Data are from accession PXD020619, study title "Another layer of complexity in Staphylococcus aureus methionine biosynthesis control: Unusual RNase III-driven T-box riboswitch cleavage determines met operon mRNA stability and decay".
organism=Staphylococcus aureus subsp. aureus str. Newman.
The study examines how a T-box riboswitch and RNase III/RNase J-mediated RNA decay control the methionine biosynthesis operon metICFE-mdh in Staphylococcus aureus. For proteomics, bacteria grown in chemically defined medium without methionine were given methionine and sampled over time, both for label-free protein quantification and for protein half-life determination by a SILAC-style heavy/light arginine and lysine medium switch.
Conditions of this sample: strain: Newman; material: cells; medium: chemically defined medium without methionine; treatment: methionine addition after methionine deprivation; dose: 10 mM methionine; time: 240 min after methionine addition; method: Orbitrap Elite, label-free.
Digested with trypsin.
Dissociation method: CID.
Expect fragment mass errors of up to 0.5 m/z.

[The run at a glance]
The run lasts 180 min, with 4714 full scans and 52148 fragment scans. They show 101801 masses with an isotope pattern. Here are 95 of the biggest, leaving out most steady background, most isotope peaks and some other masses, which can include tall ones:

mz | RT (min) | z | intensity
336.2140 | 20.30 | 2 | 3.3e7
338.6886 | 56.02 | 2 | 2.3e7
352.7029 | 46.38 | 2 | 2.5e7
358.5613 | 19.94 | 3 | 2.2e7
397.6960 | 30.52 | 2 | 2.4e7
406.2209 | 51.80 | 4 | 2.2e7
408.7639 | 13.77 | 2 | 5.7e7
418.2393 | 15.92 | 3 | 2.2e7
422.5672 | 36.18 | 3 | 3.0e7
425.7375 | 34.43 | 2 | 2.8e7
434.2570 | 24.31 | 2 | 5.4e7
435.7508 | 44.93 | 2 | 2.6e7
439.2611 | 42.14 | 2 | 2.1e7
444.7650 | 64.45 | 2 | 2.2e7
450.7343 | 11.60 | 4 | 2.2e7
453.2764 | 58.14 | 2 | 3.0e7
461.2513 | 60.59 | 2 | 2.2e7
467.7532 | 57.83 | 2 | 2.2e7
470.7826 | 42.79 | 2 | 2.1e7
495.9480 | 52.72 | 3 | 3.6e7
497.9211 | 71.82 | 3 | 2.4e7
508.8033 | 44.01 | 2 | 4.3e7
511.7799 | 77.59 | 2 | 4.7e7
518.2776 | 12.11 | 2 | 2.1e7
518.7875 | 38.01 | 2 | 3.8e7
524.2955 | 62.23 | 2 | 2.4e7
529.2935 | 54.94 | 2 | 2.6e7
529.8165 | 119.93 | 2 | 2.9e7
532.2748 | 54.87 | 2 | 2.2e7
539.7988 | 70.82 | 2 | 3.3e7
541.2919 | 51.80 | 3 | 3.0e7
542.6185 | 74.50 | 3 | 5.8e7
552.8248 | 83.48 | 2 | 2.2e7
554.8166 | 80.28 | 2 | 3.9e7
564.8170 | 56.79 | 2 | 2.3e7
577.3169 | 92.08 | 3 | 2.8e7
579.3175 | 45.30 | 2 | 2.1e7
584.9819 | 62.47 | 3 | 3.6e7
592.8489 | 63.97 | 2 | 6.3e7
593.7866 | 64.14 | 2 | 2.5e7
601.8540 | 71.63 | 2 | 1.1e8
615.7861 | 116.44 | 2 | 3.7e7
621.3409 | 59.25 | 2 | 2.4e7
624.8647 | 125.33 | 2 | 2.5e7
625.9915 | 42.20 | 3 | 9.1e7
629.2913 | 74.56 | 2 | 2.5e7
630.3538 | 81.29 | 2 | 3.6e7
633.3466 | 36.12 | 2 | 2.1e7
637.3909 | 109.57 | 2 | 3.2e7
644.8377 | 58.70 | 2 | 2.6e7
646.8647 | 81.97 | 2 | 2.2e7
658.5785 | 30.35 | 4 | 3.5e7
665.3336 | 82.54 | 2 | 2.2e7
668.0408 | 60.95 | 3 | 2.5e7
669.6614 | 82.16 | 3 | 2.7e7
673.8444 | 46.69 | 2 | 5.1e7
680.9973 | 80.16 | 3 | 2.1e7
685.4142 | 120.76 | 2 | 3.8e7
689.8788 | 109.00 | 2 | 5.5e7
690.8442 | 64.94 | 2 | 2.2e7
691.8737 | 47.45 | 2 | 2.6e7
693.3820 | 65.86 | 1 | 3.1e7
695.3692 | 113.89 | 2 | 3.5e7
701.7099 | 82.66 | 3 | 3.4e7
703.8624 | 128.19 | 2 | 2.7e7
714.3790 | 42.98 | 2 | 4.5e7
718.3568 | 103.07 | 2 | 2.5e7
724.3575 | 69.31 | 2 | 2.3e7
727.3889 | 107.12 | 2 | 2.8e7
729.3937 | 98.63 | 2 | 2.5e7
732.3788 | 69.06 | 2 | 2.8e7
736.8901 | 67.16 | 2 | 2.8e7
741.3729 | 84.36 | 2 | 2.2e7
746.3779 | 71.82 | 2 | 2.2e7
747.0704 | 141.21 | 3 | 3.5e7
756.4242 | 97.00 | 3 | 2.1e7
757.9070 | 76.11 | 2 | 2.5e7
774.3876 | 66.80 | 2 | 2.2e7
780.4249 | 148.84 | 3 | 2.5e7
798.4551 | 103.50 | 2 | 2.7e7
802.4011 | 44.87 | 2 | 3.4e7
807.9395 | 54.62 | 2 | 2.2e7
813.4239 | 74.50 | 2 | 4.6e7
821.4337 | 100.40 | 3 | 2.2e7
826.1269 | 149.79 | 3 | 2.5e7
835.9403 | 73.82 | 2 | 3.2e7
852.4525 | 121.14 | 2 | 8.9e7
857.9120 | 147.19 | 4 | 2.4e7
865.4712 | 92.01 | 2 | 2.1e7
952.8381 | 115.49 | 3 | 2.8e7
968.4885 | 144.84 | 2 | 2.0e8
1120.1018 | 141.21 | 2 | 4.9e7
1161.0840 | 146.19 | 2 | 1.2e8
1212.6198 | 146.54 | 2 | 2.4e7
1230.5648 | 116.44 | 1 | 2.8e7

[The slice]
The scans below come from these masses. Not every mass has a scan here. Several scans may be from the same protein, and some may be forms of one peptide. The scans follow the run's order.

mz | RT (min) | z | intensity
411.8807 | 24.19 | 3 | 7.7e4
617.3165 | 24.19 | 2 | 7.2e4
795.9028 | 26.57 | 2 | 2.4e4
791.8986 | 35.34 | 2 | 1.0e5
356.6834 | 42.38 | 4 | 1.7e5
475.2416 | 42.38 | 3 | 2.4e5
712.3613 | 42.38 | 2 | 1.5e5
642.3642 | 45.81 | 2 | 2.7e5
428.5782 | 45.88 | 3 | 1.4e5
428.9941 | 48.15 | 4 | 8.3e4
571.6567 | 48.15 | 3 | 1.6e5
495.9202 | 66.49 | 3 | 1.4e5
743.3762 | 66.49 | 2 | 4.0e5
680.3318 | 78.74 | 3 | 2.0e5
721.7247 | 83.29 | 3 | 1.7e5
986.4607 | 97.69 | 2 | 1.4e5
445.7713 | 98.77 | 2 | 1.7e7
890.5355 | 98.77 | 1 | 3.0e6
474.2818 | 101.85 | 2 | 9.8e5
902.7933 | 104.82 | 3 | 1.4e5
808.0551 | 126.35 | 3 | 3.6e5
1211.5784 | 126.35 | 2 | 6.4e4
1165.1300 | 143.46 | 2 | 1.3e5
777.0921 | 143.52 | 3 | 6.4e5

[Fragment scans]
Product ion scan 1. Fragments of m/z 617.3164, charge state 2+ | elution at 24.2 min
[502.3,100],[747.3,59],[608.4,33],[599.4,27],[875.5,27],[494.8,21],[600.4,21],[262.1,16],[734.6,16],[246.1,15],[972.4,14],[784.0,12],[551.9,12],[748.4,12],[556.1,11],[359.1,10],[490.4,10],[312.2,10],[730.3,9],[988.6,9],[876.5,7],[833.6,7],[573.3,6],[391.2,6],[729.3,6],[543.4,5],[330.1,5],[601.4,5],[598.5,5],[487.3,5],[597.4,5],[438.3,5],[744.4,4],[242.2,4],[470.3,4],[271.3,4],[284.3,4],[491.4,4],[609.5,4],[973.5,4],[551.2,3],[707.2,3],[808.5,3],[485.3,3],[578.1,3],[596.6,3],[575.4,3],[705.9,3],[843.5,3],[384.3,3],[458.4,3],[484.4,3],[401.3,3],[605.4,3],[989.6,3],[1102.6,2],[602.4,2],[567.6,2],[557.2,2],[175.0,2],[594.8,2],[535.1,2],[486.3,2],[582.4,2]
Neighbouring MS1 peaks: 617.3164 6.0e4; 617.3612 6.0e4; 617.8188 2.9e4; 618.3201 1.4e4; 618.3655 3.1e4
Proposed sequence: MNLKQEVESR [99%]
Source protein: Peptide chain release factor 3 (prfC, A6QFN0)
Fragment matches:
[502.3,100] unknown,[747.3,59] y6,[608.4,33] prec-H2O 2+,[599.4,27] unknown,[875.5,27] y7,[494.8,21] y8 2+,[600.4,21] unknown,[262.1,16] y2,[734.6,16] unknown,[246.1,15] b2,[972.4,14] b8,[784.0,12] unknown,[551.9,12] y9 2+,[748.4,12] y6 iso1,[556.1,11] unknown,[359.1,10] b3,[490.4,10] y4,[312.2,10] unknown,[730.3,9] y6-NH3,[988.6,9] y8,[876.5,7] y7 iso1,[833.6,7] unknown,[573.3,6] unknown,[391.2,6] y3,[729.3,6] y6-H2O,[543.4,5] unknown,[330.1,5] unknown,[601.4,5] unknown,[598.5,5] unknown,[487.3,5] b4,[597.4,5] unknown,[438.3,5] y7 2+,[744.4,4] b6,[242.2,4] unknown,[470.3,4] b4-NH3,[271.3,4] unknown,[284.3,4] unknown,[491.4,4] y4 iso1,[609.5,4] unknown,[973.5,4] b8 iso1,[551.2,3] unknown,[707.2,3] unknown,[808.5,3] unknown,[485.3,3] unknown,[578.1,3] unknown,[596.6,3] unknown,[575.4,3] unknown,[705.9,3] unknown,[843.5,3] b7,[384.3,3] unknown,[458.4,3] unknown,[484.4,3] unknown,[401.3,3] unknown,[605.4,3] unknown,[989.6,3] y8 iso1,[1102.6,2] y9,[602.4,2] unknown,[567.6,2] unknown,[557.2,2] unknown,[175.0,2] y1,[594.8,2] unknown,[535.1,2] unknown,[486.3,2] unknown,[582.4,2] unknown

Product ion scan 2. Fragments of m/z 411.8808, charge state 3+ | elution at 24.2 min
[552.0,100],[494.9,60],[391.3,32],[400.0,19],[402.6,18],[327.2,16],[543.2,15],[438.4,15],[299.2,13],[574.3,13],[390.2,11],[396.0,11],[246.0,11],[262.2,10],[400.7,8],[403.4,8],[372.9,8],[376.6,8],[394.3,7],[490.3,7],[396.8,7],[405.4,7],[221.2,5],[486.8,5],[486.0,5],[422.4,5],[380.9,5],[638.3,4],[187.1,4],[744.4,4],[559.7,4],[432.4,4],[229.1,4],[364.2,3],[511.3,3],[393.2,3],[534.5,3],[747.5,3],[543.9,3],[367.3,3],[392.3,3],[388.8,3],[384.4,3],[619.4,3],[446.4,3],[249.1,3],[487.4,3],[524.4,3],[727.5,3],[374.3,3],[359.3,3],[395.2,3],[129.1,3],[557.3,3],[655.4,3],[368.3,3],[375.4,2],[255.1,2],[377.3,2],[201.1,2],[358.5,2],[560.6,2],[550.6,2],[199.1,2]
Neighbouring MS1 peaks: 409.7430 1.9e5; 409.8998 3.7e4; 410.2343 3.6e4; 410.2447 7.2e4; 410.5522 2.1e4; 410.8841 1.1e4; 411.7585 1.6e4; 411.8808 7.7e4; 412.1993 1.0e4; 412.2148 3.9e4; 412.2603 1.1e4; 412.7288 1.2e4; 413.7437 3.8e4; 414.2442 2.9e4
Same neutral mass as scan 1, at another charge and at about the same time. The peaks in common include that scan's b6, y2, y3, y4, y6, y7 2+, y8 2+ and y9 2+.
Proposed sequence: MNLKQEVESR [99%]
Source protein: Peptide chain release factor 3 (prfC, A6QFN0)
Fragment matches:
[552.0,100] y9 2+,[494.9,60] y8 2+,[391.3,32] y3,[400.0,19] unknown,[402.6,18] unknown,[327.2,16] unknown,[543.2,15] unknown,[438.4,15] y7 2+,[299.2,13] b5-H2O 2+,[574.3,13] unknown,[390.2,11] unknown,[396.0,11] unknown,[246.0,11] b2 or y4 2+,[262.2,10] y2,[400.7,8] unknown,[403.4,8] unknown,[372.9,8] unknown,[376.6,8] unknown,[394.3,7] unknown,[490.3,7] y4,[396.8,7] unknown,[405.4,7] unknown,[221.2,5] unknown,[486.8,5] unknown,[486.0,5] unknown,[422.4,5] unknown,[380.9,5] unknown,[638.3,4] unknown,[187.1,4] unknown,[744.4,4] b6,[559.7,4] unknown,[432.4,4] unknown,[229.1,4] unknown,[364.2,3] unknown,[511.3,3] unknown,[393.2,3] unknown,[534.5,3] unknown,[747.5,3] y6,[543.9,3] unknown,[367.3,3] unknown,[392.3,3] y3 iso1,[388.8,3] unknown,[384.4,3] unknown,[619.4,3] y5,[446.4,3] unknown,[249.1,3] unknown,[487.4,3] unknown,[524.4,3] unknown,[727.5,3] unknown,[374.3,3] unknown,[359.3,3] b3,[395.2,3] unknown,[129.1,3] unknown,[557.3,3] unknown,[655.4,3] unknown,[368.3,3] unknown,[375.4,2] unknown,[255.1,2] unknown,[377.3,2] unknown,[201.1,2] unknown,[358.5,2] unknown,[560.6,2] unknown,[550.6,2] unknown,[199.1,2] unknown

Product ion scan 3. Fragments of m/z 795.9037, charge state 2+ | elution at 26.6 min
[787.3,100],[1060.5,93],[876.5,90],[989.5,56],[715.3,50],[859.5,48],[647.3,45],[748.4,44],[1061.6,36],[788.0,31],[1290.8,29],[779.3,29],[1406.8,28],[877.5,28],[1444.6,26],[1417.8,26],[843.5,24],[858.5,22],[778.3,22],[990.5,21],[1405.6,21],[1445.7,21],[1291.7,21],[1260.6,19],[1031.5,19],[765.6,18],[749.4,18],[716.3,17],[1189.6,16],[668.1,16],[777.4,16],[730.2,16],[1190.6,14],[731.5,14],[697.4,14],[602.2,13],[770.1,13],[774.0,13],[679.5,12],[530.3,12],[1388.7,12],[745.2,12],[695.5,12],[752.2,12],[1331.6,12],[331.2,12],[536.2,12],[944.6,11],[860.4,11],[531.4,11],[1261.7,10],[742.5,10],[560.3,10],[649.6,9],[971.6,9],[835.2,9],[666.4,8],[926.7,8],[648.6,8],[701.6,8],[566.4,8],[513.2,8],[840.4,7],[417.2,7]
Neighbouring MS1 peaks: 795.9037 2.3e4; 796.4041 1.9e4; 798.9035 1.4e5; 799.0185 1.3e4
Proposed sequence: GKDTEAIQTSNDALK [99%]
Source protein: a variant or close relative of Probable CtpA-like serine protease (SAV1420, Q99U67)
Fragment matches:
[787.3,100] prec-H2O 2+,[1060.5,93] y10,[876.5,90] y8,[989.5,56] y9,[715.3,50] b7,[859.5,48] unknown,[647.3,45] y6,[748.4,44] y7,[1061.6,36] y10 iso1,[788.0,31] unknown,[1290.8,29] y12,[779.3,29] unknown,[1406.8,28] unknown,[877.5,28] y8 iso1,[1444.6,26] b14,[1417.8,26] unknown,[843.5,24] b8,[858.5,22] unknown,[778.3,22] unknown,[990.5,21] y9 iso1,[1405.6,21] y13,[1445.7,21] b14 iso1,[1291.7,21] y12 iso1,[1260.6,19] b12,[1031.5,19] b10,[765.6,18] unknown,[749.4,18] y7 iso1,[716.3,17] b7 iso1,[1189.6,16] y11,[668.1,16] unknown,[777.4,16] unknown,[730.2,16] unknown,[1190.6,14] y11 iso1,[731.5,14] unknown,[697.4,14] b7-H2O,[602.2,13] b6,[770.1,13] unknown,[774.0,13] unknown,[679.5,12] unknown,[530.3,12] unknown,[1388.7,12] unknown,[745.2,12] unknown,[695.5,12] unknown,[752.2,12] unknown,[1331.6,12] b13,[331.2,12] y3,[536.2,12] unknown,[944.6,11] b9,[860.4,11] unknown,[531.4,11] unknown,[1261.7,10] b12 iso1,[742.5,10] unknown,[560.3,10] y5,[649.6,9] unknown,[971.6,9] unknown,[835.2,9] unknown,[666.4,8] b13 2+,[926.7,8] unknown,[648.6,8] unknown,[701.6,8] unknown,[566.4,8] unknown,[513.2,8] b5-H2O,[840.4,7] unknown,[417.2,7] unknown

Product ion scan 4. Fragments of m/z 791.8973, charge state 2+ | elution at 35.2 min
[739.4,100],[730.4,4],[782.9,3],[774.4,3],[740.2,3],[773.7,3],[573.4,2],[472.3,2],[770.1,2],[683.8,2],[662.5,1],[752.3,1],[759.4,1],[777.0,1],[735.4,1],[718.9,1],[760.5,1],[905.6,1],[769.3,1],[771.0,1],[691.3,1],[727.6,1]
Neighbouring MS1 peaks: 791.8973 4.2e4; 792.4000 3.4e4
Proposed sequence: not identified

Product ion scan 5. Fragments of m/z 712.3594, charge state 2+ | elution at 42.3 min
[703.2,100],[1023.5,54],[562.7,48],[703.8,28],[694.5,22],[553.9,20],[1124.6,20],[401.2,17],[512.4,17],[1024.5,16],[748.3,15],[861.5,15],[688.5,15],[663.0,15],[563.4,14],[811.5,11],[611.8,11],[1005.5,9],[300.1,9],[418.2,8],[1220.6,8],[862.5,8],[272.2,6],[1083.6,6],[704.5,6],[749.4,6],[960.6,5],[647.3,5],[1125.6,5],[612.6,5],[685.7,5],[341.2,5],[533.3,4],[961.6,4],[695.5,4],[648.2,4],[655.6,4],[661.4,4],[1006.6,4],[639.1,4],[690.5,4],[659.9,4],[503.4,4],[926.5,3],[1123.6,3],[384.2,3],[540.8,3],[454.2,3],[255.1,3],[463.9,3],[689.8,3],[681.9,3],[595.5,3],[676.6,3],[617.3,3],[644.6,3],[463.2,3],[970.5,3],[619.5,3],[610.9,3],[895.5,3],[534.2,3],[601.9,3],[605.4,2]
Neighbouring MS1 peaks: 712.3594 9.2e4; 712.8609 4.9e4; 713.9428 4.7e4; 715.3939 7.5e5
Proposed sequence: WLTPDGHYIHGK [99%]
Source protein: Probable CtpA-like serine protease (SAV1420, Q99U67)
Fragment matches:
[703.2,100] prec-H2O 2+,[1023.5,54] y9,[562.7,48] y10 2+,[703.8,28] unknown,[694.5,22] unknown,[553.9,20] y10-H2O 2+,[1124.6,20] y10,[401.2,17] b3,[512.4,17] y9 2+,[1024.5,16] y9 iso1,[748.3,15] unknown,[861.5,15] unknown,[688.5,15] unknown,[663.0,15] unknown,[563.4,14] unknown,[811.5,11] y7,[611.8,11] unknown,[1005.5,9] y9-H2O,[300.1,9] b2,[418.2,8] unknown,[1220.6,8] unknown,[862.5,8] unknown,[272.2,6] a2,[1083.6,6] b9,[704.5,6] unknown,[749.4,6] unknown,[960.6,5] unknown,[647.3,5] unknown,[1125.6,5] y10 iso1,[612.6,5] unknown,[685.7,5] unknown,[341.2,5] y3,[533.3,4] unknown,[961.6,4] unknown,[695.5,4] unknown,[648.2,4] unknown,[655.6,4] unknown,[661.4,4] unknown,[1006.6,4] y9-H2O iso1,[639.1,4] unknown,[690.5,4] unknown,[659.9,4] unknown,[503.4,4] unknown,[926.5,3] y8,[1123.6,3] unknown,[384.2,3] unknown,[540.8,3] unknown,[454.2,3] y4,[255.1,3] unknown,[463.9,3] y8 2+,[689.8,3] unknown,[681.9,3] unknown,[595.5,3] unknown,[676.6,3] unknown,[617.3,3] y5,[644.6,3] unknown,[463.2,3] unknown,[970.5,3] b8,[619.5,3] y11 2+,[610.9,3] unknown,[895.5,3] unknown,[534.2,3] unknown,[601.9,3] unknown,[605.4,2] unknown

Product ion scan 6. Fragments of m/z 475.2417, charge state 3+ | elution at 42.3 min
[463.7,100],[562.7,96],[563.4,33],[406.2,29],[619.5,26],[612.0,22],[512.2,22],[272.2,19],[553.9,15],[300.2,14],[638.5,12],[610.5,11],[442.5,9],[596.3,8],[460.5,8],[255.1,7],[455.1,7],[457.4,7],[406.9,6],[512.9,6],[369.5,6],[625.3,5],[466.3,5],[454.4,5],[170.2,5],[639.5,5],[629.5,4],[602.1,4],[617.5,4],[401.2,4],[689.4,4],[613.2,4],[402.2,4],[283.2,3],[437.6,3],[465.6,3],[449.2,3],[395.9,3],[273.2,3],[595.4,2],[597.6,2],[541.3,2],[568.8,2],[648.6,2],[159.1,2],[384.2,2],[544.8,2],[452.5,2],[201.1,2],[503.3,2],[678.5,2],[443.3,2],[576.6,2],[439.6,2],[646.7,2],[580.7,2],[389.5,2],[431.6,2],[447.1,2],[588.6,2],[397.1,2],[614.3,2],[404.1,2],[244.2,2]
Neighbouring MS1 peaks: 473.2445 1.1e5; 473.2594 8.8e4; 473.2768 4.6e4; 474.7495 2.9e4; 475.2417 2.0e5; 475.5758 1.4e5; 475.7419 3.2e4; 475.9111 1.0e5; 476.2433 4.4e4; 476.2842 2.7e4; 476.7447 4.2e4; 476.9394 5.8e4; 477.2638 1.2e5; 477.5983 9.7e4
The same neutral mass as scan 5, in a different charge state and at about the same time. Shared peaks include that scan's b2, b3, y4, y5, y8 2+, y9 2+, y10 2+ and y11 2+.
Proposed sequence: WLTPDGHYIHGK [99%]
Source protein: Probable CtpA-like serine protease (SAV1420, Q99U67)
Fragment matches:
[463.7,100] y8 2+,[562.7,96] y10 2+,[563.4,33] unknown,[406.2,29] y7 2+,[619.5,26] y11 2+,[612.0,22] unknown,[512.2,22] y9 2+,[272.2,19] a2,[553.9,15] y10-H2O 2+,[300.2,14] b2,[638.5,12] unknown,[610.5,11] y11-H2O 2+ or b10 2+,[442.5,9] unknown,[596.3,8] unknown,[460.5,8] unknown,[255.1,7] unknown,[455.1,7] unknown,[457.4,7] unknown,[406.9,6] unknown,[512.9,6] unknown,[369.5,6] unknown,[625.3,5] unknown,[466.3,5] unknown,[454.4,5] y4,[170.2,5] unknown,[639.5,5] unknown,[629.5,4] unknown,[602.1,4] unknown,[617.5,4] y5,[401.2,4] b3,[689.4,4] unknown,[613.2,4] unknown,[402.2,4] unknown,[283.2,3] unknown,[437.6,3] unknown,[465.6,3] unknown,[449.2,3] unknown,[395.9,3] unknown,[273.2,3] unknown,[595.4,2] unknown,[597.6,2] unknown,[541.3,2] unknown,[568.8,2] unknown,[648.6,2] unknown,[159.1,2] unknown,[384.2,2] unknown,[544.8,2] unknown,[452.5,2] unknown,[201.1,2] unknown,[503.3,2] unknown,[678.5,2] unknown,[443.3,2] unknown,[576.6,2] unknown,[439.6,2] unknown,[646.7,2] unknown,[580.7,2] unknown,[389.5,2] unknown,[431.6,2] unknown,[447.1,2] unknown,[588.6,2] unknown,[397.1,2] unknown,[614.3,2] unknown,[404.1,2] unknown,[244.2,2] unknown

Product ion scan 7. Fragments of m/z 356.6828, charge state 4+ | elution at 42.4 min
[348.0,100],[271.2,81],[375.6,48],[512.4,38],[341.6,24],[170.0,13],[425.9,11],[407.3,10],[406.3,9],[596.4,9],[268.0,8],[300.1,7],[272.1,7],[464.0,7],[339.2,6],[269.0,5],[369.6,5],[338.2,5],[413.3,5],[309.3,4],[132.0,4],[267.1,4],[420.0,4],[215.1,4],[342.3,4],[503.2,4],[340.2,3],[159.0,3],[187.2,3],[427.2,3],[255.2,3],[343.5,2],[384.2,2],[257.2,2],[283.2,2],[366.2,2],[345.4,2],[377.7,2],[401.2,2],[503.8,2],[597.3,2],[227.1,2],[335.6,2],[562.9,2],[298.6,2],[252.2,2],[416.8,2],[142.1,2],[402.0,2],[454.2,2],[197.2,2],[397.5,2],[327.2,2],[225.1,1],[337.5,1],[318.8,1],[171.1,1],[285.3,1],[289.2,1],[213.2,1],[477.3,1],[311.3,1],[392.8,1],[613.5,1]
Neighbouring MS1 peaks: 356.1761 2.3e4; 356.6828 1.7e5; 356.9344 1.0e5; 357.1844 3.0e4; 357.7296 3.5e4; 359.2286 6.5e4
The same neutral mass as scan 6, in a different charge state and at about the same time. Recurring here: scan 6's b2, y7 2+ and y9 2+.
Proposed sequence: WLTPDGHYIHGK [99%]
Source protein: Probable CtpA-like serine protease (SAV1420, Q99U67)
Fragment matches:
[348.0,100] unknown,[271.2,81] y7 3+,[375.6,48] y10 3+,[512.4,38] y9 2+,[341.6,24] unknown,[170.0,13] unknown,[425.9,11] unknown,[407.3,10] unknown,[406.3,9] y7 2+,[596.4,9] unknown,[268.0,8] unknown,[300.1,7] b2,[272.1,7] unknown,[464.0,7] unknown,[339.2,6] unknown,[269.0,5] unknown,[369.6,5] unknown,[338.2,5] unknown,[413.3,5] unknown,[309.3,4] unknown,[132.0,4] unknown,[267.1,4] unknown,[420.0,4] unknown,[215.1,4] unknown,[342.3,4] unknown,[503.2,4] unknown,[340.2,3] unknown,[159.0,3] unknown,[187.2,3] y2-NH3,[427.2,3] unknown,[255.2,3] unknown,[343.5,2] unknown,[384.2,2] unknown,[257.2,2] unknown,[283.2,2] unknown,[366.2,2] unknown,[345.4,2] unknown,[377.7,2] unknown,[401.2,2] unknown,[503.8,2] unknown,[597.3,2] unknown,[227.1,2] unknown,[335.6,2] unknown,[562.9,2] unknown,[298.6,2] unknown,[252.2,2] unknown,[416.8,2] unknown,[142.1,2] unknown,[402.0,2] unknown,[454.2,2] unknown,[197.2,2] unknown,[397.5,2] unknown,[327.2,2] unknown,[225.1,1] unknown,[337.5,1] unknown,[318.8,1] unknown,[171.1,1] unknown,[285.3,1] unknown,[289.2,1] unknown,[213.2,1] unknown,[477.3,1] unknown,[311.3,1] unknown,[392.8,1] unknown,[613.5,1] unknown

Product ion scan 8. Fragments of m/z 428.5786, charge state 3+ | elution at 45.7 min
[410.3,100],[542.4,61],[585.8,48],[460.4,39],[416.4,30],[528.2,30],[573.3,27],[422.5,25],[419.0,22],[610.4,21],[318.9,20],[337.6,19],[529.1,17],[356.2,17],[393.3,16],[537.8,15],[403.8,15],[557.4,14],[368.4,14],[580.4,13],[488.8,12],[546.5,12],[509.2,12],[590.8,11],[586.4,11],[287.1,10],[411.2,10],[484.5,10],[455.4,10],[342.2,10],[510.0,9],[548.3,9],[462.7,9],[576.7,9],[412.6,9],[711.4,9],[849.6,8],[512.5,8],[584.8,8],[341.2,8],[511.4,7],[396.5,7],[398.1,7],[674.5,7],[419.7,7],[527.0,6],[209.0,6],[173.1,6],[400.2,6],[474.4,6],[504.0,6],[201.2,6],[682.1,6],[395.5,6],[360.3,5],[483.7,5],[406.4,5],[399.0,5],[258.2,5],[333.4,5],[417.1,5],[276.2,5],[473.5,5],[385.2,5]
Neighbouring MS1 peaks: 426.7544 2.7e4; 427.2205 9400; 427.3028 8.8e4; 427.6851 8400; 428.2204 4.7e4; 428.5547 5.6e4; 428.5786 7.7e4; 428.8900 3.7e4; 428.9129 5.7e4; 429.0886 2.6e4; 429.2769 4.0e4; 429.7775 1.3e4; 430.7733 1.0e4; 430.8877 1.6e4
Proposed sequence: GIKPDVTIDTPK [99%]
Source protein: Probable CtpA-like serine protease (SAV1420, Q99U67)
Fragment matches:
[410.3,100] unknown,[542.4,61] unknown,[585.8,48] unknown,[460.4,39] y4,[416.4,30] unknown,[528.2,30] unknown,[573.3,27] y5,[422.5,25] unknown,[419.0,22] unknown,[610.4,21] b6,[318.9,20] unknown,[337.6,19] y6 2+,[529.1,17] unknown,[356.2,17] b7 2+,[393.3,16] unknown,[537.8,15] unknown,[403.8,15] unknown,[557.4,14] y10 2+,[368.4,14] unknown,[580.4,13] unknown,[488.8,12] unknown,[546.5,12] unknown,[509.2,12] unknown,[590.8,11] unknown,[586.4,11] unknown,[287.1,10] unknown,[411.2,10] unknown,[484.5,10] unknown,[455.4,10] unknown,[342.2,10] unknown,[510.0,9] unknown,[548.3,9] unknown,[462.7,9] unknown,[576.7,9] unknown,[412.6,9] unknown,[711.4,9] b7,[849.6,8] unknown,[512.5,8] unknown,[584.8,8] unknown,[341.2,8] unknown,[511.4,7] b5,[396.5,7] b4,[398.1,7] unknown,[674.5,7] y6,[419.7,7] unknown,[527.0,6] unknown,[209.0,6] unknown,[173.1,6] y3 2+,[400.2,6] unknown,[474.4,6] unknown,[504.0,6] unknown,[201.2,6] unknown,[682.1,6] unknown,[395.5,6] unknown,[360.3,5] unknown,[483.7,5] unknown,[406.4,5] unknown,[399.0,5] unknown,[258.2,5] unknown,[333.4,5] unknown,[417.1,5] unknown,[276.2,5] unknown,[473.5,5] unknown,[385.2,5] unknown

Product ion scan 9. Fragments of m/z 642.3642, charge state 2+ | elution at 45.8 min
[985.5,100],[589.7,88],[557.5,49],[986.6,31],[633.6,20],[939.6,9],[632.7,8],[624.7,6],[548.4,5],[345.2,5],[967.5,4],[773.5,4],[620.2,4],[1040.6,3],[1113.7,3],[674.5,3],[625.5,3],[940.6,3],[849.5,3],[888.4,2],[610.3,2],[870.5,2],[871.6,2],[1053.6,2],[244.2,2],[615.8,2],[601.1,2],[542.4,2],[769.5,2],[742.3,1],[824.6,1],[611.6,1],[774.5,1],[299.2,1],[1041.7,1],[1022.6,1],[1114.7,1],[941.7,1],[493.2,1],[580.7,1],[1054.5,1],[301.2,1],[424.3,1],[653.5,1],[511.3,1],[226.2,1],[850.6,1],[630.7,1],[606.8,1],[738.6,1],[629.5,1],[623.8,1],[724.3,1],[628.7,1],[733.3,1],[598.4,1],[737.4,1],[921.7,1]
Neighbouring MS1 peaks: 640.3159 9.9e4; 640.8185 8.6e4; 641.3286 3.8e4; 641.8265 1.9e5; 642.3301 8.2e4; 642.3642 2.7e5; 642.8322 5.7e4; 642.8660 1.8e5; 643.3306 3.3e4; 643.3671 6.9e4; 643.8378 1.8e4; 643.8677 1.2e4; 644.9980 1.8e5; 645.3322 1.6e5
Same neutral mass as scan 8, in a different charge state and at about the same time. Recurring here: scan 8's b6, y6 and y10 2+.
Proposed sequence: GIKPDVTIDTPK [99%]
Source protein: Probable CtpA-like serine protease (SAV1420, Q99U67)
Fragment matches:
[985.5,100] y9,[589.7,88] unknown,[557.5,49] y10 2+,[986.6,31] y9 iso1,[633.6,20] prec-H2O 2+,[939.6,9] b9,[632.7,8] unknown,[624.7,6] unknown,[548.4,5] y10-H2O 2+,[345.2,5] y3,[967.5,4] y9-H2O,[773.5,4] y7,[620.2,4] unknown,[1040.6,3] b10,[1113.7,3] y10,[674.5,3] y6,[625.5,3] unknown,[940.6,3] b9 iso1,[849.5,3] unknown,[888.4,2] y8,[610.3,2] b6,[870.5,2] y8-H2O,[871.6,2] unknown,[1053.6,2] unknown,[244.2,2] unknown,[615.8,2] unknown,[601.1,2] unknown,[542.4,2] unknown,[769.5,2] unknown,[742.3,1] unknown,[824.6,1] unknown,[611.6,1] unknown,[774.5,1] y7 iso1,[299.2,1] unknown,[1041.7,1] b10 iso1,[1022.6,1] unknown,[1114.7,1] y10 iso1,[941.7,1] unknown,[493.2,1] unknown,[580.7,1] unknown,[1054.5,1] unknown,[301.2,1] unknown,[424.3,1] unknown,[653.5,1] unknown,[511.3,1] unknown,[226.2,1] unknown,[850.6,1] unknown,[630.7,1] unknown,[606.8,1] unknown,[738.6,1] unknown,[629.5,1] unknown,[623.8,1] unknown,[724.3,1] unknown,[628.7,1] unknown,[733.3,1] unknown,[598.4,1] unknown,[737.4,1] unknown,[921.7,1] unknown

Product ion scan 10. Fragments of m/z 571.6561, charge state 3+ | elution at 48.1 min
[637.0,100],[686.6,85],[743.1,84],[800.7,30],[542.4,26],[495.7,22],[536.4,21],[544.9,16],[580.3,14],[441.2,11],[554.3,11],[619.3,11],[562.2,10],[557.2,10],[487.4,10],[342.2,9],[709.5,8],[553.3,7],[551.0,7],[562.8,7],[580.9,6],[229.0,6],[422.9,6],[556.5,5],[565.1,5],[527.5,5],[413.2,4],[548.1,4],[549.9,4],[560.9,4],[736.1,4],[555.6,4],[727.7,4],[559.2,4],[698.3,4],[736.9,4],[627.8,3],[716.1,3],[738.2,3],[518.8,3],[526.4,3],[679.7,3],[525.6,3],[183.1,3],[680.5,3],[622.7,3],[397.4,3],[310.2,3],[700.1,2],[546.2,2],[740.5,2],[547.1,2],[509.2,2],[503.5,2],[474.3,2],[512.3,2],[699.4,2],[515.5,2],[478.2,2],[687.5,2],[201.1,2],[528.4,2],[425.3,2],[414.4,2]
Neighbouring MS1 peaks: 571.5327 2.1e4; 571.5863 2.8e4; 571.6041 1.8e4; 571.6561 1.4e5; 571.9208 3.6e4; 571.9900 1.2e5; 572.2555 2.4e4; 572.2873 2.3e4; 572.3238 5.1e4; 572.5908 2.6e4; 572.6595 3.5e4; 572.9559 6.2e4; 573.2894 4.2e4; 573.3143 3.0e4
Proposed sequence: LDIVIADEKEQGVRK [99%]
Source protein: 3-dehydroquinate synthase (aroB, A6QH16)
Fragment matches:
[637.0,100] y11 2+,[686.6,85] y12 2+,[743.1,84] y13 2+,[800.7,30] y14 2+,[542.4,26] unknown,[495.7,22] y13 3+,[536.4,21] b5-H2O or y9-NH3 2+,[544.9,16] y9 2+,[580.3,14] y10 2+,[441.2,11] b4,[554.3,11] b5,[619.3,11] b11-NH3 2+ or b11-H2O 2+,[562.2,10] unknown,[557.2,10] unknown,[487.4,10] y8 2+,[342.2,9] b3,[709.5,8] unknown,[553.3,7] unknown,[551.0,7] unknown,[562.8,7] unknown,[580.9,6] unknown,[229.0,6] b2,[422.9,6] unknown,[556.5,5] unknown,[565.1,5] unknown,[527.5,5] unknown,[413.2,4] unknown,[548.1,4] unknown,[549.9,4] unknown,[560.9,4] unknown,[736.1,4] unknown,[555.6,4] unknown,[727.7,4] unknown,[559.2,4] unknown,[698.3,4] unknown,[736.9,4] unknown,[627.8,3] unknown,[716.1,3] unknown,[738.2,3] unknown,[518.8,3] unknown,[526.4,3] unknown,[679.7,3] unknown,[525.6,3] unknown,[183.1,3] unknown,[680.5,3] unknown,[622.7,3] unknown,[397.4,3] unknown,[310.2,3] unknown,[700.1,2] unknown,[546.2,2] unknown,[740.5,2] b7,[547.1,2] unknown,[509.2,2] unknown,[503.5,2] unknown,[474.3,2] unknown,[512.3,2] unknown,[699.4,2] unknown,[515.5,2] unknown,[478.2,2] unknown,[687.5,2] unknown,[201.1,2] a2,[528.4,2] unknown,[425.3,2] unknown,[414.4,2] unknown

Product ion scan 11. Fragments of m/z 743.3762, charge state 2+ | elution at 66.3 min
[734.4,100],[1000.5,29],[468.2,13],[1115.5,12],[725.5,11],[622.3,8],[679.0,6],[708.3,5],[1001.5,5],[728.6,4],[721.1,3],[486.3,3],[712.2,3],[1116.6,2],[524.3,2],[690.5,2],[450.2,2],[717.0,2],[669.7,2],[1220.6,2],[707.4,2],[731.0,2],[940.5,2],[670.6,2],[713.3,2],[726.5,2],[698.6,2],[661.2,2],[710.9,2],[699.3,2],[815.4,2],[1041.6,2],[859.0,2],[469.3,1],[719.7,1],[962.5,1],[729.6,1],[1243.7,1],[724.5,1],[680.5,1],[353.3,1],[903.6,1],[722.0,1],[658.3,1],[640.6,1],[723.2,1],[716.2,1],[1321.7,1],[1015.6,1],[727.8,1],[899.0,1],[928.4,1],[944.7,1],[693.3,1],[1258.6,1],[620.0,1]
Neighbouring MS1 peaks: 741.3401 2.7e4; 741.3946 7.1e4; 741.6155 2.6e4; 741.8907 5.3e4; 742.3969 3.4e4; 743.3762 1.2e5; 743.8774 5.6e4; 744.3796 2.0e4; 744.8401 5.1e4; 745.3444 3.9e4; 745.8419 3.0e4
Proposed sequence: ELKDPYSEYLTK [99%]
Source protein: Probable CtpA-like serine protease (SAV1420, Q99U67)
Fragment matches:
[734.4,100] prec-H2O 2+,[1000.5,29] y8,[468.2,13] b4-H2O,[1115.5,12] y9,[725.5,11] unknown,[622.3,8] y10 2+,[679.0,6] y11 2+,[708.3,5] unknown,[1001.5,5] y8 iso1,[728.6,4] b6-H2O,[721.1,3] unknown,[486.3,3] b4,[712.2,3] unknown,[1116.6,2] y9 iso1,[524.3,2] y4,[690.5,2] unknown,[450.2,2] unknown,[717.0,2] unknown,[669.7,2] unknown,[1220.6,2] unknown,[707.4,2] unknown,[731.0,2] unknown,[940.5,2] unknown,[670.6,2] unknown,[713.3,2] unknown,[726.5,2] unknown,[698.6,2] unknown,[661.2,2] unknown,[710.9,2] unknown,[699.3,2] unknown,[815.4,2] unknown,[1041.6,2] unknown,[859.0,2] unknown,[469.3,1] unknown,[719.7,1] unknown,[962.5,1] unknown,[729.6,1] b6-H2O iso1,[1243.7,1] unknown,[724.5,1] unknown,[680.5,1] unknown,[353.3,1] unknown,[903.6,1] unknown,[722.0,1] unknown,[658.3,1] unknown,[640.6,1] unknown,[723.2,1] unknown,[716.2,1] unknown,[1321.7,1] unknown,[1015.6,1] unknown,[727.8,1] unknown,[899.0,1] unknown,[928.4,1] unknown,[944.7,1] unknown,[693.3,1] unknown,[1258.6,1] unknown,[620.0,1] unknown

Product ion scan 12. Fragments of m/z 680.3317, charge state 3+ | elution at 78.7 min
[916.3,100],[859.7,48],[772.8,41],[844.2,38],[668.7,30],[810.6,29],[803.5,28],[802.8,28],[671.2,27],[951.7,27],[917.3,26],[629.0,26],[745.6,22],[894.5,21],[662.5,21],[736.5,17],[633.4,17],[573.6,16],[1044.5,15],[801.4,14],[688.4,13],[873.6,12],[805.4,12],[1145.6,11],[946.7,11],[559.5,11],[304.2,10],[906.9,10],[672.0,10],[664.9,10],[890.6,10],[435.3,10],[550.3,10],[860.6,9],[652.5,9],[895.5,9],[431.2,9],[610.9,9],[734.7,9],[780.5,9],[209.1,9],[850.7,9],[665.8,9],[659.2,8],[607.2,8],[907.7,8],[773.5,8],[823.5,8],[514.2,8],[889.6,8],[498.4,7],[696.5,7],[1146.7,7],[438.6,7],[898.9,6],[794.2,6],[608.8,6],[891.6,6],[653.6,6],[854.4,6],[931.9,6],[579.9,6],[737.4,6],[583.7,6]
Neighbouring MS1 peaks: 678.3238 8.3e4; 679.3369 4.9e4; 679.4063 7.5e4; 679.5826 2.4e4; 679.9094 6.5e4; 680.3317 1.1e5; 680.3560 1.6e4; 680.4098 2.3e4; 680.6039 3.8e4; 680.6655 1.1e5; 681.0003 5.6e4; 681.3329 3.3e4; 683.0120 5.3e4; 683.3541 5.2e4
Proposed sequence: HALLN(+0.98)GESATQDIEQHFK [98%]
Source protein: 3-dehydroquinate synthase (aroB, A6QH16)
Fragment matches:
[916.3,100] y7 or y16 2+,[859.7,48] y15 2+,[772.8,41] unknown,[844.2,38] unknown,[668.7,30] unknown,[810.6,29] unknown,[803.5,28] unknown,[802.8,28] y14 2+,[671.2,27] unknown,[951.7,27] y17 2+,[917.3,26] unknown,[629.0,26] unknown,[745.6,22] y13 2+,[894.5,21] b9,[662.5,21] unknown,[736.5,17] b7 or y13-H2O 2+,[633.4,17] unknown,[573.6,16] y9 2+ or y15 3+,[1044.5,15] y8,[801.4,14] y6,[688.4,13] y5,[873.6,12] b16 2+,[805.4,12] unknown,[1145.6,11] y9,[946.7,11] unknown,[559.5,11] y4,[304.2,10] b3-H2O or b6 2+,[906.9,10] unknown,[672.0,10] unknown,[664.9,10] unknown,[890.6,10] unknown,[435.3,10] b4,[550.3,10] b5,[860.6,9] unknown,[652.5,9] y11 2+,[895.5,9] b9 iso1,[431.2,9] y3,[610.9,9] unknown,[734.7,9] unknown,[780.5,9] unknown,[209.1,9] b2,[850.7,9] unknown,[665.8,9] unknown,[659.2,8] unknown,[607.2,8] b6,[907.7,8] unknown,[773.5,8] unknown,[823.5,8] b8,[514.2,8] unknown,[889.6,8] unknown,[498.4,7] b10 2+,[696.5,7] unknown,[1146.7,7] y9 iso1,[438.6,7] unknown,[898.9,6] unknown,[794.2,6] unknown,[608.8,6] y10 2+,[891.6,6] unknown,[653.6,6] unknown,[854.4,6] unknown,[931.9,6] unknown,[579.9,6] unknown,[737.4,6] unknown,[583.7,6] unknown

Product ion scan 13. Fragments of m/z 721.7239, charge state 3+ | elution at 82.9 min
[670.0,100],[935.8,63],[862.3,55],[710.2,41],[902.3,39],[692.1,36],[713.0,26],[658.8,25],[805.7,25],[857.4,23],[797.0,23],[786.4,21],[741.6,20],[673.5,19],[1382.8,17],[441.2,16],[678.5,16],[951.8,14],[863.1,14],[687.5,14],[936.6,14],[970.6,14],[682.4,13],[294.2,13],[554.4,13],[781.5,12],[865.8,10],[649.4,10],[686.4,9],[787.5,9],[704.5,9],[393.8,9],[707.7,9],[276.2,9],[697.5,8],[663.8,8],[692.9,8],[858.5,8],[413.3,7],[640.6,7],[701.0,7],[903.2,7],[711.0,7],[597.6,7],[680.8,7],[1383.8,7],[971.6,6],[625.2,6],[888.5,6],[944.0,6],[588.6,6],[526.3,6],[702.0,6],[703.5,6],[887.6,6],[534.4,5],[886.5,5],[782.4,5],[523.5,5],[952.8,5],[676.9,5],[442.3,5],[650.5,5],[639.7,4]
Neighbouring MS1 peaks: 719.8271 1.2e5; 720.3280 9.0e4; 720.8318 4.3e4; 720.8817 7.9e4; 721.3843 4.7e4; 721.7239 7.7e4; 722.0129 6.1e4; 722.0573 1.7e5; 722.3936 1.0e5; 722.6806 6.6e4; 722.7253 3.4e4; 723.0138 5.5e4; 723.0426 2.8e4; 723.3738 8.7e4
Proposed sequence: GVHFIQVPTTILAHDSSVGGK [99%]
Source protein: 3-dehydroquinate synthase (aroB, A6QH16)
Fragment matches:
[670.0,100] y19 3+,[935.8,63] y18 2+,[862.3,55] y17 2+,[710.2,41] unknown,[902.3,39] b17 2+,[692.1,36] y14 2+,[713.0,26] unknown,[658.8,25] unknown,[805.7,25] y16 2+,[857.4,23] y9,[797.0,23] unknown,[786.4,21] y8,[741.6,20] y15 2+,[673.5,19] unknown,[1382.8,17] y14,[441.2,16] b4,[678.5,16] unknown,[951.8,14] unknown,[863.1,14] unknown,[687.5,14] unknown,[936.6,14] unknown,[970.6,14] y10,[682.4,13] b6,[294.2,13] b3,[554.4,13] b5,[781.5,12] b7,[865.8,10] unknown,[649.4,10] y7,[686.4,9] unknown,[787.5,9] y8 iso1,[704.5,9] unknown,[393.8,9] y8 2+,[707.7,9] unknown,[276.2,9] b3-H2O,[697.5,8] unknown,[663.8,8] unknown,[692.9,8] unknown,[858.5,8] y9 iso1,[413.3,7] a4,[640.6,7] unknown,[701.0,7] unknown,[903.2,7] unknown,[711.0,7] unknown,[597.6,7] b11 2+,[680.8,7] unknown,[1383.8,7] y14 iso1,[971.6,6] unknown,[625.2,6] unknown,[888.5,6] unknown,[944.0,6] unknown,[588.6,6] unknown,[526.3,6] unknown,[702.0,6] unknown,[703.5,6] unknown,[887.6,6] unknown,[534.4,5] y6,[886.5,5] unknown,[782.4,5] b7 iso1,[523.5,5] unknown,[952.8,5] unknown,[676.9,5] unknown,[442.3,5] b4 iso1,[650.5,5] y7 iso1,[639.7,4] unknown

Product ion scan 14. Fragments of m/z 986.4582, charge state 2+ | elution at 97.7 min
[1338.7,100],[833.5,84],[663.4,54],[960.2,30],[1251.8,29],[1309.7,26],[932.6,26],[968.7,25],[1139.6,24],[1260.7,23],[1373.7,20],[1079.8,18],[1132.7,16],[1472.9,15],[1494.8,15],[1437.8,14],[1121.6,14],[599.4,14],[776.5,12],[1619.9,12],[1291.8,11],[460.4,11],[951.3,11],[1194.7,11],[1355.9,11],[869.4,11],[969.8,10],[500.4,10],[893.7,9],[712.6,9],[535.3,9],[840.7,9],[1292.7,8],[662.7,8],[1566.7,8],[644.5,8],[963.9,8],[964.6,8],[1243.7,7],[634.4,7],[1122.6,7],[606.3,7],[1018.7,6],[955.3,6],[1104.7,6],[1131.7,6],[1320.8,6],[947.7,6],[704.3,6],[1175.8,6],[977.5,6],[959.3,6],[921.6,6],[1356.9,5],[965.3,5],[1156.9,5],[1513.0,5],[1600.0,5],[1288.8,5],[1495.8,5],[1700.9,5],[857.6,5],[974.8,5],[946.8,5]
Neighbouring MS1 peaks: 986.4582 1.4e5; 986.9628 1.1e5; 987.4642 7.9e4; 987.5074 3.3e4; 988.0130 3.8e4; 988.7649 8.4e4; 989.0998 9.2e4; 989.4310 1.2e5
Proposed sequence: SFNEGVSGDFVGIGAEMQK [99%]
Source protein: Probable CtpA-like serine protease (SAV1420, Q99U67)
Fragment matches:
[1338.7,100] y13,[833.5,84] y8,[663.4,54] y6,[960.2,30] unknown,[1251.8,29] y12,[1309.7,26] b13,[932.6,26] y9,[968.7,25] unknown,[1139.6,24] b11,[1260.7,23] unknown,[1373.7,20] unknown,[1079.8,18] y10,[1132.7,16] unknown,[1472.9,15] unknown,[1494.8,15] y15,[1437.8,14] y14 or b15,[1121.6,14] b11-H2O,[599.4,14] unknown,[776.5,12] y7,[1619.9,12] unknown,[1291.8,11] b13-H2O,[460.4,11] b4-H2O,[951.3,11] unknown,[1194.7,11] y11,[1355.9,11] unknown,[869.4,11] y17 2+,[969.8,10] unknown,[500.4,10] unknown,[893.7,9] unknown,[712.6,9] unknown,[535.3,9] y4 or b5,[840.7,9] unknown,[1292.7,8] unknown,[662.7,8] unknown,[1566.7,8] b16,[644.5,8] unknown,[963.9,8] unknown,[964.6,8] unknown,[1243.7,7] unknown,[634.4,7] b6,[1122.6,7] unknown,[606.3,7] unknown,[1018.7,6] unknown,[955.3,6] unknown,[1104.7,6] unknown,[1131.7,6] unknown,[1320.8,6] y13-H2O,[947.7,6] unknown,[704.3,6] b7-NH3,[1175.8,6] unknown,[977.5,6] prec-H2O 2+,[959.3,6] unknown,[921.6,6] unknown,[1356.9,5] unknown,[965.3,5] unknown,[1156.9,5] unknown,[1513.0,5] unknown,[1600.0,5] unknown,[1288.8,5] unknown,[1495.8,5] y15 iso1,[1700.9,5] unknown,[857.6,5] unknown,[974.8,5] unknown,[946.8,5] unknown

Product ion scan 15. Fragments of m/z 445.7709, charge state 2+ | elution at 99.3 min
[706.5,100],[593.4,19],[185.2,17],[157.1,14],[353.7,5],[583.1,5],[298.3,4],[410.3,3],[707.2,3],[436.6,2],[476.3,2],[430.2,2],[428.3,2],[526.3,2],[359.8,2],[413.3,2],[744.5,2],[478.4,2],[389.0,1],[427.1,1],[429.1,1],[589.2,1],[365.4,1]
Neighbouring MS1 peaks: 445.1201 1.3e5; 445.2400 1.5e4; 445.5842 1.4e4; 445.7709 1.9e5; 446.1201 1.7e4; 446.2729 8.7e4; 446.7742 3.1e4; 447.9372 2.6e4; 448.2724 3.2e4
Proposed sequence: AIIDIFAK [99%]
Source protein: Phenol-soluble modulin alpha 4 peptide (psmA4, P0C822)
Fragment matches:
[706.5,100] y6,[593.4,19] y5,[185.2,17] b2,[157.1,14] a2,[353.7,5] y6 2+,[583.1,5] unknown,[298.3,4] b3,[410.3,3] y7 2+,[707.2,3] unknown,[436.6,2] unknown,[476.3,2] unknown,[430.2,2] unknown,[428.3,2] unknown,[526.3,2] unknown,[359.8,2] unknown,[413.3,2] b4,[744.5,2] b7,[478.4,2] unknown,[389.0,1] unknown,[427.1,1] unknown,[429.1,1] unknown,[589.2,1] unknown,[365.4,1] unknown

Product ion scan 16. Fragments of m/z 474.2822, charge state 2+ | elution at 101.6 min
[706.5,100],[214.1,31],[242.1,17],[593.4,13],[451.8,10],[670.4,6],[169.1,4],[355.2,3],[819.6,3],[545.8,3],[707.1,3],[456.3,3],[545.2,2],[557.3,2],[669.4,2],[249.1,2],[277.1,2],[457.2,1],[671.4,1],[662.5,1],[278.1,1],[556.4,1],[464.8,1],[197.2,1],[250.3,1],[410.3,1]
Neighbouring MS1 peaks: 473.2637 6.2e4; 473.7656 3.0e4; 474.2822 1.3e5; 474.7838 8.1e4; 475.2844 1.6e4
Proposed sequence: (+57.02)-AIIDIFAK [30%] or something unlisted [70%]
Source protein: Phenol-soluble modulin alpha 4 peptide (psmA4, P0C822), if the peptide is right
Fragment matches:
[706.5,100] y6,[214.1,31] a2,[242.1,17] b2,[593.4,13] y5,[451.8,10] unknown,[670.4,6] unknown,[169.1,4] unknown,[355.2,3] b3,[819.6,3] y7,[545.8,3] unknown,[707.1,3] unknown,[456.3,3] unknown,[545.2,2] unknown,[557.3,2] unknown,[669.4,2] unknown,[249.1,2] unknown,[277.1,2] unknown,[457.2,1] unknown,[671.4,1] unknown,[662.5,1] unknown,[278.1,1] unknown,[556.4,1] unknown,[464.8,1] unknown,[197.2,1] unknown,[250.3,1] unknown,[410.3,1] unknown

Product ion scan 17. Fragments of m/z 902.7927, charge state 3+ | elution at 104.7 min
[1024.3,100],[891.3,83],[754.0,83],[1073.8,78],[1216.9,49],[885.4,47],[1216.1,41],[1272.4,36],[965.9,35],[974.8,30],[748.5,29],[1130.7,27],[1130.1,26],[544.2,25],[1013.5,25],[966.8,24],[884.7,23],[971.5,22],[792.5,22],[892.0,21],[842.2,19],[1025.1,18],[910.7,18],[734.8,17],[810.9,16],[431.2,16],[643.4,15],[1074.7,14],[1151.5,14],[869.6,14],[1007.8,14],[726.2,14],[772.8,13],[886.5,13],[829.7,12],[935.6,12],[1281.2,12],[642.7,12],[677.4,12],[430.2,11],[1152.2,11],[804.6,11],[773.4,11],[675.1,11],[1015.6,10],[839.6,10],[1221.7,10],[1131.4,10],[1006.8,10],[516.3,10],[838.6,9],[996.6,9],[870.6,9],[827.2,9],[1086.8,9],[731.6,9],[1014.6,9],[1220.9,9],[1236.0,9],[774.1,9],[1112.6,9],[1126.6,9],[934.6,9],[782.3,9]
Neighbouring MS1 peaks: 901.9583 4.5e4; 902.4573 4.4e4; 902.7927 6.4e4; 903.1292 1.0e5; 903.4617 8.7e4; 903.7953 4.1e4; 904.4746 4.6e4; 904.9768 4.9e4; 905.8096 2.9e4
Proposed sequence: QFGDIVVQHVDQLTLQHAC(+57.02)EQLK [99%]
Source protein: 3-dehydroquinate synthase (aroB, A6QH16)
Fragment matches:
[1024.3,100] y17 2+,[891.3,83] unknown,[754.0,83] y19 3+,[1073.8,78] y18 2+,[1216.9,49] unknown,[885.4,47] y7,[1216.1,41] y21 2+,[1272.4,36] unknown,[965.9,35] unknown,[974.8,30] y16 2+,[748.5,29] y6,[1130.7,27] unknown,[1130.1,26] y19 2+,[544.2,25] unknown,[1013.5,25] y8,[966.8,24] unknown,[884.7,23] unknown,[971.5,22] unknown,[792.5,22] y13 2+,[892.0,21] unknown,[842.2,19] y14 2+,[1025.1,18] unknown,[910.7,18] y15 2+,[734.8,17] y12 2+,[810.9,16] unknown,[431.2,16] b4-NH3,[643.4,15] unknown,[1074.7,14] unknown,[1151.5,14] unknown,[869.6,14] unknown,[1007.8,14] unknown,[726.2,14] unknown,[772.8,13] unknown,[886.5,13] y7 iso1,[829.7,12] unknown,[935.6,12] unknown,[1281.2,12] unknown,[642.7,12] unknown,[677.4,12] y5,[430.2,11] b4-H2O,[1152.2,11] unknown,[804.6,11] unknown,[773.4,11] unknown,[675.1,11] unknown,[1015.6,10] unknown,[839.6,10] unknown,[1221.7,10] unknown,[1131.4,10] unknown,[1006.8,10] unknown,[516.3,10] unknown,[838.6,9] unknown,[996.6,9] y8-NH3 or a9,[870.6,9] unknown,[827.2,9] unknown,[1086.8,9] unknown,[731.6,9] unknown,[1014.6,9] y8 iso1,[1220.9,9] unknown,[1236.0,9] unknown,[774.1,9] unknown,[1112.6,9] unknown,[1126.6,9] y9,[934.6,9] unknown,[782.3,9] unknown

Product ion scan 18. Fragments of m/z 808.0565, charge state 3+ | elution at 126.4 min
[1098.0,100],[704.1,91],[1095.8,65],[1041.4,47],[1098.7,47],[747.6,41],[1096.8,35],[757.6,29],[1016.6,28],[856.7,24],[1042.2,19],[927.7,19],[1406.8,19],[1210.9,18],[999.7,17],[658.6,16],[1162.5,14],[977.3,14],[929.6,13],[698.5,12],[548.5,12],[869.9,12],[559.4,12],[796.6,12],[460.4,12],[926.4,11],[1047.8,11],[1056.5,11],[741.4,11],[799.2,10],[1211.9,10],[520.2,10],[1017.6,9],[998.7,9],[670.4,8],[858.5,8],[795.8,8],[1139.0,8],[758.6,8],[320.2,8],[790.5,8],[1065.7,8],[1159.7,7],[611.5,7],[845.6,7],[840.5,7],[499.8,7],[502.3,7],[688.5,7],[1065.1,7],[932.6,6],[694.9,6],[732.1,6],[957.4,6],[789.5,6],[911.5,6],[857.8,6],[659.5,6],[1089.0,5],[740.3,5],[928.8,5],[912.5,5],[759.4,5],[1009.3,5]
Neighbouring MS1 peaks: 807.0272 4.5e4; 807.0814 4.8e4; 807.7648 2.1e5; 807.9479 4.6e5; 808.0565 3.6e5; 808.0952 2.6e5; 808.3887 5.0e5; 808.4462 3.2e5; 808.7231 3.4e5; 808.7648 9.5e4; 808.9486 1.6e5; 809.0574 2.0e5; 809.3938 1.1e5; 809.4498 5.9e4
Proposed sequence: QTKEDVEVSPFDDSFSGFIFK [99%]
Source protein: Peptide chain release factor 3 (prfC, A6QFN0)
Fragment matches:
[1098.0,100] unknown,[704.1,91] y12 2+,[1095.8,65] unknown,[1041.4,47] unknown,[1098.7,47] unknown,[747.6,41] y13 2+,[1096.8,35] unknown,[757.6,29] unknown,[1016.6,28] b9,[856.7,24] unknown,[1042.2,19] unknown,[927.7,19] unknown,[1406.8,19] y12,[1210.9,18] unknown,[999.7,17] b18-H2O 2+ or b9-NH3,[658.6,16] unknown,[1162.5,14] y10,[977.3,14] unknown,[929.6,13] b8,[698.5,12] y6,[548.5,12] b10-H2O 2+,[869.9,12] unknown,[559.4,12] unknown,[796.6,12] unknown,[460.4,12] unknown,[926.4,11] unknown,[1047.8,11] y9,[1056.5,11] unknown,[741.4,11] unknown,[799.2,10] unknown,[1211.9,10] unknown,[520.2,10] unknown,[1017.6,9] b9 iso1,[998.7,9] b9-H2O,[670.4,8] unknown,[858.5,8] unknown,[795.8,8] unknown,[1139.0,8] unknown,[758.6,8] unknown,[320.2,8] unknown,[790.5,8] unknown,[1065.7,8] unknown,[1159.7,7] unknown,[611.5,7] y5,[845.6,7] y7,[840.5,7] unknown,[499.8,7] unknown,[502.3,7] unknown,[688.5,7] b12 2+,[1065.1,7] b19 2+,[932.6,6] y8,[694.9,6] y12-H2O 2+,[732.1,6] y19 3+,[957.4,6] unknown,[789.5,6] b14 2+,[911.5,6] unknown,[857.8,6] unknown,[659.5,6] unknown,[1089.0,5] unknown,[740.3,5] unknown,[928.8,5] unknown,[912.5,5] unknown,[759.4,5] unknown,[1009.3,5] unknown

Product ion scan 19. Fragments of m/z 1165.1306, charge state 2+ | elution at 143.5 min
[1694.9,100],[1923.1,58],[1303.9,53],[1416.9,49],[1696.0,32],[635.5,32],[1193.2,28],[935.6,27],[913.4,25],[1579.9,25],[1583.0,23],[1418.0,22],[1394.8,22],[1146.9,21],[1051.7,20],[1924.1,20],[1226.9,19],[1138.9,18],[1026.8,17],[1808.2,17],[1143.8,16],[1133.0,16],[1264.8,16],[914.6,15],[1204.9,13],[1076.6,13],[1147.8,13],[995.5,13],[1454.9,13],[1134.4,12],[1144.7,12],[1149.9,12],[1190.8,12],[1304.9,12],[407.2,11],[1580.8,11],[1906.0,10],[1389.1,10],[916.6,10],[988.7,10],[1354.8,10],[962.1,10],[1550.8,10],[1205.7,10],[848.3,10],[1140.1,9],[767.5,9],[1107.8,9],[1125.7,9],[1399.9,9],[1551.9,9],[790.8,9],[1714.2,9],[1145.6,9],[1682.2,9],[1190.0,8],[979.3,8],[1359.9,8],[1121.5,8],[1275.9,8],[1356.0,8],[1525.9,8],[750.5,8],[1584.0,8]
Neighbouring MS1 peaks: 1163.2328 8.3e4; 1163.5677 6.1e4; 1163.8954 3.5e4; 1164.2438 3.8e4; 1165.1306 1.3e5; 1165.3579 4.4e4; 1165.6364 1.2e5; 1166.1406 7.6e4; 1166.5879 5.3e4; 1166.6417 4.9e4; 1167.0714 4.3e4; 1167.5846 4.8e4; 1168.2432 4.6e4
Proposed sequence: NLIGAFYRPTAVIYDLDFLK [99%]
Source protein: 3-dehydroquinate synthase (aroB, A6QH16)
Fragment matches:
[1694.9,100] b15,[1923.1,58] b17,[1303.9,53] b12,[1416.9,49] b13,[1696.0,32] b15 iso1,[635.5,32] y5,[1193.2,28] unknown,[935.6,27] b8,[913.4,25] y7,[1579.9,25] b14,[1583.0,23] unknown,[1418.0,22] b13 iso1,[1394.8,22] y12,[1146.9,21] unknown,[1051.7,20] y18 2+,[1924.1,20] b17 iso1,[1226.9,19] unknown,[1138.9,18] unknown,[1026.8,17] y8,[1808.2,17] b16,[1143.8,16] unknown,[1133.0,16] unknown,[1264.8,16] unknown,[914.6,15] y7 iso1,[1204.9,13] b11,[1076.6,13] unknown,[1147.8,13] unknown,[995.5,13] y17 2+,[1454.9,13] unknown,[1134.4,12] unknown,[1144.7,12] unknown,[1149.9,12] unknown,[1190.8,12] unknown,[1304.9,12] b12 iso1,[407.2,11] y3,[1580.8,11] b14 iso1,[1906.0,10] b17-NH3,[1389.1,10] unknown,[916.6,10] unknown,[988.7,10] unknown,[1354.8,10] unknown,[962.1,10] b17 2+,[1550.8,10] y13,[1205.7,10] b11 iso1,[848.3,10] unknown,[1140.1,9] unknown,[767.5,9] unknown,[1107.8,9] y9-H2O,[1125.7,9] y9,[1399.9,9] b13-NH3,[1551.9,9] y13 iso1,[790.8,9] b14 2+,[1714.2,9] y14,[1145.6,9] unknown,[1682.2,9] unknown,[1190.0,8] unknown,[979.3,8] unknown,[1359.9,8] unknown,[1121.5,8] unknown,[1275.9,8] a12,[1356.0,8] unknown,[1525.9,8] unknown,[750.5,8] y6,[1584.0,8] unknown

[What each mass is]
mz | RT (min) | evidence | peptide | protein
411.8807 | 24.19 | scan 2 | MNLKQEVESR | prfC
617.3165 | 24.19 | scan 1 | MNLKQEVESR | prfC
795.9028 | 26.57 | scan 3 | GKDTEAIQTSNDALK | a variant or close relative of SAV1420
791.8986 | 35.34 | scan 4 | unlabelled | -
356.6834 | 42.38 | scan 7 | WLTPDGHYIHGK | SAV1420
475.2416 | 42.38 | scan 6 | WLTPDGHYIHGK | SAV1420
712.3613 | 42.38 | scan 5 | WLTPDGHYIHGK | SAV1420
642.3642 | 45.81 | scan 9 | GIKPDVTIDTPK | SAV1420
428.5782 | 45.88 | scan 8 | GIKPDVTIDTPK | SAV1420
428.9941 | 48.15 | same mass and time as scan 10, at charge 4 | LDIVIADEKEQGVRK | aroB
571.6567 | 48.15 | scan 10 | LDIVIADEKEQGVRK | aroB
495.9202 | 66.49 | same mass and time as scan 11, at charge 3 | ELKDPYSEYLTK | SAV1420
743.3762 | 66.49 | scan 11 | ELKDPYSEYLTK | SAV1420
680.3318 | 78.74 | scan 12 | HALLN(+0.98)GESATQDIEQHFK | aroB
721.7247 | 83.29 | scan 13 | GVHFIQVPTTILAHDSSVGGK | aroB
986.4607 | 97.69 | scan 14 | SFNEGVSGDFVGIGAEMQK | SAV1420
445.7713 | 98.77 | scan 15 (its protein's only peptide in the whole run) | AIIDIFAK | psmA4 (rests on one peptide)
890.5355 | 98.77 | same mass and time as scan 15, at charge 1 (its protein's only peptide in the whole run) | AIIDIFAK | psmA4 (rests on one peptide)
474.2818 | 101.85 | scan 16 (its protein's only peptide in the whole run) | (+57.02)-AIIDIFAK (only a guess) | psmA4, if the peptide is right (rests on one peptide)
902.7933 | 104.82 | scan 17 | QFGDIVVQHVDQLTLQHAC(+57.02)EQLK | aroB
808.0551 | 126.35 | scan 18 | QTKEDVEVSPFDDSFSGFIFK | prfC
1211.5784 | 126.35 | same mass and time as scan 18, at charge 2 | QTKEDVEVSPFDDSFSGFIFK | prfC
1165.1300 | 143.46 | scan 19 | NLIGAFYRPTAVIYDLDFLK | aroB
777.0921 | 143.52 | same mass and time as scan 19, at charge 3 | NLIGAFYRPTAVIYDLDFLK | aroB

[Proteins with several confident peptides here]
- Scans 1, 2 and 18: 2 peptides of Peptide chain release factor 3 (prfC, A6QFN0). These scans cover residues 1-10 and 276-296 of its 520 residues.
- Scans 3, 5, 6, 7, 8, 9, 11 and 14: 5 peptides of Probable CtpA-like serine protease (SAV1420, Q99U67) or of its close relatives.
- Scans 10, 12, 13, 17 and 19: 5 peptides of 3-dehydroquinate synthase (aroB, A6QH16). These scans cover residues 116-136, 146-165, 182-199, 222-236 and 328-350 of its 354 residues.